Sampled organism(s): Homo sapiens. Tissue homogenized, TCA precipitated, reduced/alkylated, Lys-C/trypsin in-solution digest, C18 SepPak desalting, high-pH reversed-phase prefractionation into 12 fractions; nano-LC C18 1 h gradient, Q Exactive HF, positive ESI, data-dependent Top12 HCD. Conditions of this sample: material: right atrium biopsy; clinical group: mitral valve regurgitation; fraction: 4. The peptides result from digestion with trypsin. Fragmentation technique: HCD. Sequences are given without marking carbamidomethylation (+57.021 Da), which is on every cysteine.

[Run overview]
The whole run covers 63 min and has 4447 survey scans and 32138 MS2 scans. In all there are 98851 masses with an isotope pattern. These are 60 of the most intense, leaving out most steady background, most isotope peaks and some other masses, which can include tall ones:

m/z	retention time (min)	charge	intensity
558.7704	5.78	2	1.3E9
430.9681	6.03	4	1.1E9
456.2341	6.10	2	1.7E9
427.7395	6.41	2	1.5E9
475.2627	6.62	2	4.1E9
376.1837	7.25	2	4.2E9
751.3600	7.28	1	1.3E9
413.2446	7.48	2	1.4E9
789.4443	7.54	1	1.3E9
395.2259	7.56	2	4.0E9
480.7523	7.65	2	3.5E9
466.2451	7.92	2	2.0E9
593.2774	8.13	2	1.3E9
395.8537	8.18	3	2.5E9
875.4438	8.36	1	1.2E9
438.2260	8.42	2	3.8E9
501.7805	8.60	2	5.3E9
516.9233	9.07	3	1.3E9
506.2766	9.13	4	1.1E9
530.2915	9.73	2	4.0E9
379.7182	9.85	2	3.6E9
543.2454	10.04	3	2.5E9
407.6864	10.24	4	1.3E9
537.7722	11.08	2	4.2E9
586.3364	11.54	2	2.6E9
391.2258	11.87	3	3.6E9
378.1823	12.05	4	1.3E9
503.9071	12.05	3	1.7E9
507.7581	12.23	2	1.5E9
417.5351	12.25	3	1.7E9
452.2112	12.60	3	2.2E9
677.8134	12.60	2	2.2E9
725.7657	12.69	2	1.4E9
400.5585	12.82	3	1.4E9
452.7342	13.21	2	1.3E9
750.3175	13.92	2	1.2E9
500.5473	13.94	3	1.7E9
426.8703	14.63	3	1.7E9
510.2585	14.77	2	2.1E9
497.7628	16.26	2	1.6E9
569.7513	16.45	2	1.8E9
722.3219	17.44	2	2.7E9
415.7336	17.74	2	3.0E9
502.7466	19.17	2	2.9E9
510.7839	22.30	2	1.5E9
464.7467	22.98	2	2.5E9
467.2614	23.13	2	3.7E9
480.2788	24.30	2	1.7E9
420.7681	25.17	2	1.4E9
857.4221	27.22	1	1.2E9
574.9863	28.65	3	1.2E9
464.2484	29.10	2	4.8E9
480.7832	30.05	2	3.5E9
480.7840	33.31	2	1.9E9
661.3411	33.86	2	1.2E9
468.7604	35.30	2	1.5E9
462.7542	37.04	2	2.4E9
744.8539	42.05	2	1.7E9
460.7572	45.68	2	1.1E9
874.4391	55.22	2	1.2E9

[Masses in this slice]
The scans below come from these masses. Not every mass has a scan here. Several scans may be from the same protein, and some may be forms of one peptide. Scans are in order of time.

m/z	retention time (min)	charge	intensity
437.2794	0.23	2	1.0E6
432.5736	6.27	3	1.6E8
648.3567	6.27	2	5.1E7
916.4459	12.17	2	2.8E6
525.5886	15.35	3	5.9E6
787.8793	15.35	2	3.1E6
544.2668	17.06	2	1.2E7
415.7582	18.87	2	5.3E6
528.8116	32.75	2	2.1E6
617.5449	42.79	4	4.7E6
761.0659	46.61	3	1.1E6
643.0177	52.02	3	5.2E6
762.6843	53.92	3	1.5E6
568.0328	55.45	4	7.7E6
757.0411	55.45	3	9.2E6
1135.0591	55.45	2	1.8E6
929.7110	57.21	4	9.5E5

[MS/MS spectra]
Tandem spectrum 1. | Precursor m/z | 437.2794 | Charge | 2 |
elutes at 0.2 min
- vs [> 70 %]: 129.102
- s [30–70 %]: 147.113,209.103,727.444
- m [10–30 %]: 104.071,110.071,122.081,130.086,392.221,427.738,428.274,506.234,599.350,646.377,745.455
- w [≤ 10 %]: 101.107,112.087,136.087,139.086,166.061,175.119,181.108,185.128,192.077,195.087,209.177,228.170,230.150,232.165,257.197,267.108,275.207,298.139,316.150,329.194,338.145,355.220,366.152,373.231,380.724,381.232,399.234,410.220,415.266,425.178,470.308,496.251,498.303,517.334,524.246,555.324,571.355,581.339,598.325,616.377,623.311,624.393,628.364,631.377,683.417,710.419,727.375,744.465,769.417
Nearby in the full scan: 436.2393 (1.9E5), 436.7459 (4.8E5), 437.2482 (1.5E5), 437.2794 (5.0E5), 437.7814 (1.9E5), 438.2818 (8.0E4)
Proposed peptides: {"RIEVTKK": 0.85}
Source protein: Titin (TTN, Q8WZ42)
Ions assigned:
immonium K: 101.107
immonium R-NH3: 112.087
y1-H2O: 129.102
y1-NH3: 130.086
y1: 147.113
y2-H2O: 257.197
y2: 275.207
b6-H2O++: 355.220
b3: 399.234
precursor-H2O++: 428.274
a4: 470.308
b4: 498.303
a5: 571.355
b5-H2O: 581.339
b5: 599.350
b6-NH3: 710.419
b6: 727.444

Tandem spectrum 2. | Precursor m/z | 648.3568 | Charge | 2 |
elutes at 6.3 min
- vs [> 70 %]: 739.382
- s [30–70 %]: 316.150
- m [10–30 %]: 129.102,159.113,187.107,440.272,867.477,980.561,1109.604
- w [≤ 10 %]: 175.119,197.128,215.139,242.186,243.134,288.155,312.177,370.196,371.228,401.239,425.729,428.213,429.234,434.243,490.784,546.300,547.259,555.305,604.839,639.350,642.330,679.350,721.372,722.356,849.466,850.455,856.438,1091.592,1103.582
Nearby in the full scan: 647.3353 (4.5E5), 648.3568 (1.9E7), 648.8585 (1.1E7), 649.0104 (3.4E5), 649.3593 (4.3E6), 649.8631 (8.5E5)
Proposed peptides: {"SVEIKPSDKHR": 0.99}
Source protein: Titin (TTN, Q8WZ42)
Ions assigned:
a2: 159.113
y1: 175.119
b2: 187.107
internal-EI-CO: 215.139
internal-IK: 242.186
internal-EI: 243.134
a3: 288.155
y2: 312.177
b3: 316.150
y6++: 370.196
internal-EIK: 371.228
a4: 401.239
y7-NH3++: 425.729
internal-KPSD: 428.213
b4: 429.234
y7++: 434.243
y3: 440.272
y8++: 490.784
y9-H2O++: 546.300
y10++: 604.839
precursor-H2O++: 639.350
y5: 642.330
y6-H2O: 721.372
y6-NH3: 722.356
y6: 739.382
y7-H2O: 849.466
y7-NH3: 850.455
b8: 856.438
y7: 867.477
y8: 980.561
y9-H2O: 1091.592
b10-H2O: 1103.582
y9: 1109.604

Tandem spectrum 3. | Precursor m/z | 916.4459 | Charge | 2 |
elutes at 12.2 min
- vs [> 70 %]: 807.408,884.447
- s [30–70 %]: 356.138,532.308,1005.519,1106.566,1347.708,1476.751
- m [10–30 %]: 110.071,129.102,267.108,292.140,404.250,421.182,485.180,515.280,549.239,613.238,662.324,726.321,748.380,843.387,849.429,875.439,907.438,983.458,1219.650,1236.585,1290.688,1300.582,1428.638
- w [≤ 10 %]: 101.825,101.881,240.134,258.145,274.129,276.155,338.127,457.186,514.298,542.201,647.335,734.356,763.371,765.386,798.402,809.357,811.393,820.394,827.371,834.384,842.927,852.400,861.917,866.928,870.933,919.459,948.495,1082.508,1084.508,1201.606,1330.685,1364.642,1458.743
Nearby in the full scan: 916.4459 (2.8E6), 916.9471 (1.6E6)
Proposed peptides: {"M[Oxidation]AHEGALTGVTTDQKEK": 0.99}
Source protein: Titin (TTN, Q8WZ42)
Ions assigned:
immonium H: 110.071
y1-H2O: 129.102
y2-H2O: 258.145
internal-HE: 267.108
y2: 276.155
b3-CH4SO: 292.140
b3-H2O: 338.127
b3: 356.138
y3: 404.250
b4-CH4SO: 421.182
a4: 457.186
b4: 485.180
y4-H2O: 514.298
y4-NH3: 515.280
y4: 532.308
b5: 542.201
b6-CH4SO: 549.239
b6: 613.238
y5: 647.335
b7-CH4SO: 662.324
b7: 726.321
y6: 748.380
b8-CH4SO: 763.371
y15-H2O++: 798.402
y15++: 807.408
b8-H2O: 809.357
b9-CH4SO: 820.394
b8: 827.371
b16-H2O++: 834.384
y16++: 842.927
b16++: 843.387
y7: 849.429
precursor-CH4SO++: 884.447
precursor-H2O++: 907.438
b10-CH4SO: 919.459
y8: 948.495
b10: 983.458
y9: 1005.519
b11: 1084.508
y10: 1106.566
y11: 1219.650
b13-CH4SO: 1236.585
y12: 1290.688
b13: 1300.582
y13-NH3: 1330.685
y13: 1347.708
b14-CH4SO: 1364.642
b14: 1428.638
y14-H2O: 1458.743
y14: 1476.751

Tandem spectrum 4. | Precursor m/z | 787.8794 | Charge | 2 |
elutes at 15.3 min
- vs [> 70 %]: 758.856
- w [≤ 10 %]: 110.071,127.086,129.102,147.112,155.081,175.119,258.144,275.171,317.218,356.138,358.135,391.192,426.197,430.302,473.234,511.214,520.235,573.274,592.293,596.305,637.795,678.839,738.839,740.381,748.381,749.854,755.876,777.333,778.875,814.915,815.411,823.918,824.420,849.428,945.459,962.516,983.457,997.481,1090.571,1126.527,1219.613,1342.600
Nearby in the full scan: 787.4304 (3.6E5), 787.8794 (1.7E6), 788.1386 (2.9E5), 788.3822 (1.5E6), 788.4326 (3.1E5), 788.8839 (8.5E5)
Against scan 3, the neutral mass is about 257.13 Da lighter. Shared peaks include scan 3's b3 and b10. Moved by the same mass: scan 3's y3 to 147.112 (y1 here), y4 to 275.171 (y2 here), y7 to 592.293 (y5 here), y9 to 748.381 (y7 here), y10 to 849.428 (y8 here).
Proposed peptides: {"M[Oxidation]AHEGALTGVTTDQK": 0.90}
Source protein: Titin (TTN, Q8WZ42)
Ions assigned:
immonium H: 110.071
y1-H2O: 129.102
y1: 147.112
b2-CH4SO: 155.081
y2-NH3: 258.144
y2: 275.171
b3: 356.138
y4-H2O: 473.234
y5: 592.293
y13++: 678.839
y7: 748.381
precursor-CH4SO++: 755.876
precursor-H2O++: 778.875
y8: 849.428
y9: 962.516
b10: 983.457
y11: 1090.571
y12: 1219.613

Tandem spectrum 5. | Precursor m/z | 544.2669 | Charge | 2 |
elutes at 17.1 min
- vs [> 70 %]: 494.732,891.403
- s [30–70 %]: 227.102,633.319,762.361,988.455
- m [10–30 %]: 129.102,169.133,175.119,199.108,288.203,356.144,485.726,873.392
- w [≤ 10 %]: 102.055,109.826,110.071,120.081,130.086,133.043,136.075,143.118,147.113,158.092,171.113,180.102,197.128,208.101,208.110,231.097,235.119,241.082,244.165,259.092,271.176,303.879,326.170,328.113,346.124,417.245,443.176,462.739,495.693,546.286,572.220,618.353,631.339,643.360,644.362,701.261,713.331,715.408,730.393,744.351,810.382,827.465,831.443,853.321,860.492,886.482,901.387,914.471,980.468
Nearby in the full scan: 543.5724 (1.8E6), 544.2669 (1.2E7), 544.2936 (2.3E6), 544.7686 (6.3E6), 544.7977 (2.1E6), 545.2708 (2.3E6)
Proposed peptides: {"VPEESEELR": 0.99}
Source protein: Titin (TTN, Q8WZ42)
Ions assigned:
immonium E: 102.055
y1-NH3: 158.092
a2: 169.133
y1: 175.119
b2: 197.128
internal-PE-CO: 199.108
internal-PE: 227.102
internal-EE-CO: 231.097
internal-EE-H2O: 241.082
internal-EE: 259.092
y2-NH3: 271.176
y2: 288.203
b3: 326.170
internal-EES-H2O: 328.113
internal-EES: 346.124
internal-PEE: 356.144
y3: 417.245
internal-PEES: 443.176
y8-H2O++: 485.726
y8++: 494.732
y4: 546.286
internal-PEESE: 572.220
y5: 633.319
internal-PEESEE: 701.261
y6-H2O: 744.351
y6: 762.361
y7-H2O: 873.392
y7: 891.403
y8: 988.455

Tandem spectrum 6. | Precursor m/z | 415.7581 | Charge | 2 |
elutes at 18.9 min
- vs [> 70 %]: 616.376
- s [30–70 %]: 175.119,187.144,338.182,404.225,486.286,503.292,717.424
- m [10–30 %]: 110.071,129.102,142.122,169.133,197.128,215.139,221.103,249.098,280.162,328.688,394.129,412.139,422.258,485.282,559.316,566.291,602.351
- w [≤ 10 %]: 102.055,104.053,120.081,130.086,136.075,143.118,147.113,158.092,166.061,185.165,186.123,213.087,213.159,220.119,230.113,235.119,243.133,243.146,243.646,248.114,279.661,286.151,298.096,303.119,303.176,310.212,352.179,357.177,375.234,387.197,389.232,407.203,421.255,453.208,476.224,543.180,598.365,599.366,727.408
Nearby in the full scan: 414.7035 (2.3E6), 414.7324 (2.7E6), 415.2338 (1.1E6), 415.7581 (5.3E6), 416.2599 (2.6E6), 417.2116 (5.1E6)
Proposed peptides: {"ITIVTQR": 0.99}
Source protein: Titin (TTN, Q8WZ42)
Ions assigned:
y1-NH3: 158.092
y1: 175.119
internal-IV-CO: 185.165
a2: 187.144
b2-H2O: 197.128
internal-IV: 213.159
b2: 215.139
internal-TQ: 230.113
y4-H2O++: 243.146
y2-NH3: 286.151
y2: 303.176
b3-H2O: 310.212
y3-NH3: 387.197
y3: 404.225
y4-H2O: 485.282
y4: 503.292
y5-H2O: 598.365
y5: 616.376
y6: 717.424

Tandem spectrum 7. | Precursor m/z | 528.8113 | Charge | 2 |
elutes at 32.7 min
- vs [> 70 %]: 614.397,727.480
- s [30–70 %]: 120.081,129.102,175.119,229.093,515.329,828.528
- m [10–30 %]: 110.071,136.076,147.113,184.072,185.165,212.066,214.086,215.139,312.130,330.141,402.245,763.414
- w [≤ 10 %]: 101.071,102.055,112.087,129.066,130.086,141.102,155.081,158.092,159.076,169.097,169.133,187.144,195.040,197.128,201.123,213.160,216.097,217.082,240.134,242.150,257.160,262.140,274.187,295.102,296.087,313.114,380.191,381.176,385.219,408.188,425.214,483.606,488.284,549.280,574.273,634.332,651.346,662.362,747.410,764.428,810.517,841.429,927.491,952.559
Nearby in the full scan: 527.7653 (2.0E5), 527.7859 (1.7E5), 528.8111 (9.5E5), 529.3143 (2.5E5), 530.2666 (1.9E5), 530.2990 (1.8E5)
Proposed peptides: {"NNTLVLQVR": 0.99}
Source protein: Titin (TTN, Q8WZ42)
Ions assigned:
immonium Q: 101.071
immonium R-NH3: 112.087
y1-NH3: 158.092
y1: 175.119
internal-LV-CO: 185.165
internal-TL-CO: 187.144
internal-TL-H2O: 197.128
b2-NH3: 212.066
internal-LV: 213.160
internal-TL: 215.139
internal-NT: 216.097
b2: 229.093
internal-LQ: 242.150
y2-NH3: 257.160
y2: 274.187
b3-H2O: 312.130
b3-NH3: 313.114
b3: 330.141
y3-NH3: 385.219
y3: 402.245
b4-H2O: 425.214
y4: 515.329
y5: 614.397
y6: 727.480
y7-H2O: 810.517
y7: 828.528

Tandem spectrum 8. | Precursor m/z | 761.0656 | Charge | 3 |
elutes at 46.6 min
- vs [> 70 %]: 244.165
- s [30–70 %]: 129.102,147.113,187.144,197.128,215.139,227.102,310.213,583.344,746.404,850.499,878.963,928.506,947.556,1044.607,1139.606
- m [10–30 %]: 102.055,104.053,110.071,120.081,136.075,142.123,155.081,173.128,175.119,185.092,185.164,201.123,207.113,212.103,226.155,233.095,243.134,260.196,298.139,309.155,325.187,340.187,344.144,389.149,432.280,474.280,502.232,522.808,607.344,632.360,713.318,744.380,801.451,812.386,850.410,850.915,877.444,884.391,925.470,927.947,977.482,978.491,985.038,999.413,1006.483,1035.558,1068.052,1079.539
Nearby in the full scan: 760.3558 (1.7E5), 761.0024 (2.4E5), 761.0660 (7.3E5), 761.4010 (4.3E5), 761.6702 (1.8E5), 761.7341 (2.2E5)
Proposed peptides: {"ITIVTQREES[Phospho]PPPAVPEIPK": 0.80}
Source protein: Titin (TTN, Q8WZ42), if the peptide is right
Ions assigned:
immonium E: 102.055
y1-H2O: 129.102
y1: 147.113
internal-VT-CO: 173.128
a2: 187.144
b2-H2O: 197.128
internal-VT: 201.123
b2: 215.139
y2-H2O: 226.155
internal-PE: 227.102
internal-EI: 243.134
y2: 244.165
b3-H2O: 310.213
internal-PEI: 340.187
y9++: 474.280
y10++: 522.808
y5: 583.344
internal-PAVPEI: 607.344
y8: 850.499
y16-H3PO4++: 878.963
y16++: 927.947
y17-H3PO4++: 928.506
y9: 947.556
y17++: 977.482
y18-H3PO4++: 985.038
y19-H3PO4++: 1035.558
y10: 1044.607
b10-H3PO4: 1139.606

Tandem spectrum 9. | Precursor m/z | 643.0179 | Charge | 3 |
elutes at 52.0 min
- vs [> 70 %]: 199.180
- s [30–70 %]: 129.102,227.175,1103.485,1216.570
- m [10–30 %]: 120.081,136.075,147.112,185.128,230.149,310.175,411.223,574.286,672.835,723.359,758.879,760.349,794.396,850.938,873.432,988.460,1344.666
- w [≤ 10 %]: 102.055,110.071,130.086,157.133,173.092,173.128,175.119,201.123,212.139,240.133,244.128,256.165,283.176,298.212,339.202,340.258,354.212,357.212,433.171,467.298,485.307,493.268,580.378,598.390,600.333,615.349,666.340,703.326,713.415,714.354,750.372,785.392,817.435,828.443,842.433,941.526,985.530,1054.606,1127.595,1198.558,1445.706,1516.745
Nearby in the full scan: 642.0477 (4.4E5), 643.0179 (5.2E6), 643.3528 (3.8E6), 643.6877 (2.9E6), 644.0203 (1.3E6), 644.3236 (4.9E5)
Proposed peptides: {"LIIAATKLDDIGEYTYK": 0.99}
Source protein: Titin (TTN, Q8WZ42)
Ions assigned:
immonium E: 102.055
y1-H2O: 129.102
y1-NH3: 130.086
immonium Y: 136.075
y1: 147.112
internal-IA-CO: 157.133
internal-AT: 173.092
internal-IA: 185.128
a2: 199.180
internal-TK-H2O: 212.139
b2: 227.175
internal-TK: 230.149
internal-AAT: 244.128
internal-IAA: 256.165
internal-IIA: 298.212
y2: 310.175
b3: 340.258
internal-KLD: 357.212
y3: 411.223
y4: 574.286
y11++: 672.835
y5: 703.326
y12-H2O++: 714.354
y12++: 723.359
y13++: 758.879
y6: 760.349
y14-H2O++: 785.392
y14++: 794.396
y15++: 850.938
y7: 873.432
y8: 988.460
b10: 1054.606
y9: 1103.485
y10-H2O: 1198.558
y10: 1216.570
y11: 1344.666
y12: 1445.706
y13: 1516.745

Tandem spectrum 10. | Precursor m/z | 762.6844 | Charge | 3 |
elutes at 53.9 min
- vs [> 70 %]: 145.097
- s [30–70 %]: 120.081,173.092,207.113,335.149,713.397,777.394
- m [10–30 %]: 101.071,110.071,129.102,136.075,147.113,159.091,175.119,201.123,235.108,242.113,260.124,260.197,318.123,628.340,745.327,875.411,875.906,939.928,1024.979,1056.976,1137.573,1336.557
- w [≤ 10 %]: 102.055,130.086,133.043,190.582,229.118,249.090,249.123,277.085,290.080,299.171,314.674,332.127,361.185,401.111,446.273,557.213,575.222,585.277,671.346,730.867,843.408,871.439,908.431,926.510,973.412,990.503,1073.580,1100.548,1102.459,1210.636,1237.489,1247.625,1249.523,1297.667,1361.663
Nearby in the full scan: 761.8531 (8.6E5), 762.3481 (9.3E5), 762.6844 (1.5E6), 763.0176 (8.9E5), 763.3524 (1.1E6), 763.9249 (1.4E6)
Proposed peptides: {"TASFECEVSHFNVPSM[Oxidation]WLK via the M+1 peak": 0.90}
Source protein: Titin (TTN, Q8WZ42)
Ions assigned:
immonium E: 102.055
immonium H: 110.071
immonium F: 120.081
y1-H2O: 129.102
y1-NH3: 130.086
immonium C(cam): 133.043
a2: 145.097
y1: 147.113
immonium W: 159.091
b2: 173.092
internal-EV-CO: 201.123
internal-SF-CO: 207.113
internal-EV: 229.118
internal-SF: 235.108
b3-H2O: 242.113
b3: 260.124
y2: 260.197
internal-EC: 290.080
internal-PSM[Oxidation]: 332.127
internal-FNV: 361.185
y3: 446.273
y6-CH4SO: 713.397
y12++: 730.867
y6: 777.394
y14-CH4SO++: 843.408
y14++: 875.411
y14++ isotope: 875.906
y8-CH4SO: 926.510
y15++: 939.928
y8: 990.503
y17-CH4SO++: 1024.979
y17++: 1056.976
y9-CH4SO: 1073.580
y9: 1137.573
y10-CH4SO: 1210.636
y11-CH4SO: 1297.667
y11: 1361.663

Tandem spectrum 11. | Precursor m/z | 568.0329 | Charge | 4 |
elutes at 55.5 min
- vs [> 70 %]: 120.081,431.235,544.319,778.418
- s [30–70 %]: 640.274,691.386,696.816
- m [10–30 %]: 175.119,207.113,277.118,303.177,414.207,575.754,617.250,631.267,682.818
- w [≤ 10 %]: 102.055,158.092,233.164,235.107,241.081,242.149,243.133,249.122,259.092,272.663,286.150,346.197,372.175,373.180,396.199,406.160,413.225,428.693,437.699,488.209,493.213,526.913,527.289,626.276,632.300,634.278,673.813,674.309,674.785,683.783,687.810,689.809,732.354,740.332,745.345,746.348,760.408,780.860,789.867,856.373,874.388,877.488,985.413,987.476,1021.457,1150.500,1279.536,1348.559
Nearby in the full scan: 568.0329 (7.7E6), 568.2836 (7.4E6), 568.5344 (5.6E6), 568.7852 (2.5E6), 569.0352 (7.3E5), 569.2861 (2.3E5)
Proposed peptides: {"SERDEKEFEELVSFIQQR": 0.99}
Source protein: Titin (TTN, Q8WZ42)
Ions assigned:
immonium E: 102.055
immonium F: 120.081
y1-NH3: 158.092
y1: 175.119
internal-SF-CO: 207.113
internal-SF: 235.107
internal-EE-H2O: 241.081
internal-IQ: 242.149
internal-EL: 243.133
b6+++: 249.122
internal-EE: 259.092
y4++: 272.663
internal-EF: 277.118
y2-NH3: 286.150
y2: 303.177
y5++: 346.197
internal-EEL: 372.175
b3: 373.180
internal-EFE: 406.160
y3-H2O: 413.225
y3-NH3: 414.207
b7-H2O++: 428.693
y3: 431.235
b7++: 437.699
b4: 488.209
b13+++: 526.913
y4-NH3: 527.289
y4: 544.319
b9++: 575.754
b5: 617.250
b10-H2O++: 631.267
b10++: 640.274
b11-H2O++: 687.810
y5: 691.386
b11++: 696.816
b6: 745.345
b12++: 746.348
y6-H2O: 760.408
y6: 778.418
b13-H2O++: 780.860
b13++: 789.867
b7-H2O: 856.373
b7: 874.388
y7: 877.488
b8: 1021.457
b9: 1150.500
b10: 1279.536

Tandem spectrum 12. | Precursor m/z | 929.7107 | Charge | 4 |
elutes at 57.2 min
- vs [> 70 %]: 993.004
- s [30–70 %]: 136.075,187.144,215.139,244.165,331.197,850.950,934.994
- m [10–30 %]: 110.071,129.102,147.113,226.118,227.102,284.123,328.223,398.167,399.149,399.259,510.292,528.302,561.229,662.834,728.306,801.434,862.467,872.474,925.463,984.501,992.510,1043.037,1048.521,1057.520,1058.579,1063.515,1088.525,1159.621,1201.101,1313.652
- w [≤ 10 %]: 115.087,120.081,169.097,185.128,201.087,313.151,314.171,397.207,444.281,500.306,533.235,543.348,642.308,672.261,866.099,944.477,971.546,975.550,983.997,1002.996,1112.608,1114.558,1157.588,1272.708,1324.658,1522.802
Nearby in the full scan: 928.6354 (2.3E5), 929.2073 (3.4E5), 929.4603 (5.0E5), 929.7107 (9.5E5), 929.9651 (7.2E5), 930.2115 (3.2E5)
Proposed peptides: {"TLLAEPEGNYPQSSIEPPMHSYLTSVAEEVLSPK via the M+2 peak": 0.90, "TLLAEPEGNYPQ[Deamidated]SSIEPPMHSYLTSVAEEVLSPK via the M+1 peak": 0.05}
Source protein: Titin (TTN, Q8WZ42)
Ions assigned for the leading candidate:
immonium H: 110.071
y1-H2O: 129.102
immonium Y: 136.075
y1: 147.113
internal-LA: 185.128
a2: 187.144
internal-AE: 201.087
b2: 215.139
internal-PQ: 226.118
internal-EP: 227.102
y2: 244.165
internal-PEG: 284.123
internal-PQS: 313.151
y3-NH3: 314.171
b3: 328.223
y3: 331.197
internal-PEGN: 398.167
b4: 399.259
y4: 444.281
a5: 500.306
b5-H2O: 510.292
b5: 528.302
y5: 543.348
internal-PEGNY: 561.229
internal-PQSSIE: 642.308
y7: 801.434
y8: 872.474
b9: 925.463
y17++: 944.477
y9: 971.546
y18-H2O++: 983.997
y18-NH3++: 984.501
y18++: 993.004
y19-H2O++: 1048.521
y19++: 1057.520
y10: 1058.579
b10: 1088.525
y21++: 1157.588
y11: 1159.621
y22++: 1201.101
y12: 1272.708
y14: 1522.802

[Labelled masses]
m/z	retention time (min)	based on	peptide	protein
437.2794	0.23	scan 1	RIEVTKK	TTN
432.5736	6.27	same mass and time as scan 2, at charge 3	SVEIKPSDKHR	TTN
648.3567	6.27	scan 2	SVEIKPSDKHR	TTN
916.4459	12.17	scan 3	M[Oxidation]AHEGALTGVTTDQKEK	TTN
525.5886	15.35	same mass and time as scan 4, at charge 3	M[Oxidation]AHEGALTGVTTDQK	TTN
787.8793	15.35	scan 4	M[Oxidation]AHEGALTGVTTDQK	TTN
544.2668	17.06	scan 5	VPEESEELR	TTN
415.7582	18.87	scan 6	ITIVTQR	TTN
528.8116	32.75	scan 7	NNTLVLQVR	TTN
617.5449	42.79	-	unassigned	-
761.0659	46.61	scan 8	ITIVTQREES[Phospho]PPPAVPEIPK (uncertain)	TTN, if the peptide is right
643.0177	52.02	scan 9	LIIAATKLDDIGEYTYK	TTN
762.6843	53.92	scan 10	TASFECEVSHFNVPSM[Oxidation]WLK via the M+1 peak	TTN
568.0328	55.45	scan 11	SERDEKEFEELVSFIQQR	TTN
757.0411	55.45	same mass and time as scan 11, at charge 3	SERDEKEFEELVSFIQQR	TTN
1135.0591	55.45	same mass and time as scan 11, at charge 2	SERDEKEFEELVSFIQQR	TTN
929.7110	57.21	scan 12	TLLAEPEGNYPQSSIEPPMHSYLTSVAEEVLSPK via the M+2 peak	TTN

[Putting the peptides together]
- Scans 1, 2, 3, 4, 5, 6, 7, 9, 10, 11 and 12: 11 peptides of Titin (TTN, Q8WZ42). These scans cover residues 1822-1838, 1990-1998, 2676-2692, 2831-2841, 2898-2916, 3887-3920, 9229-9237, 9559-9576, 9908-9914 and 10312-10318 of its 34350 residues. Scan 8 may belong here too.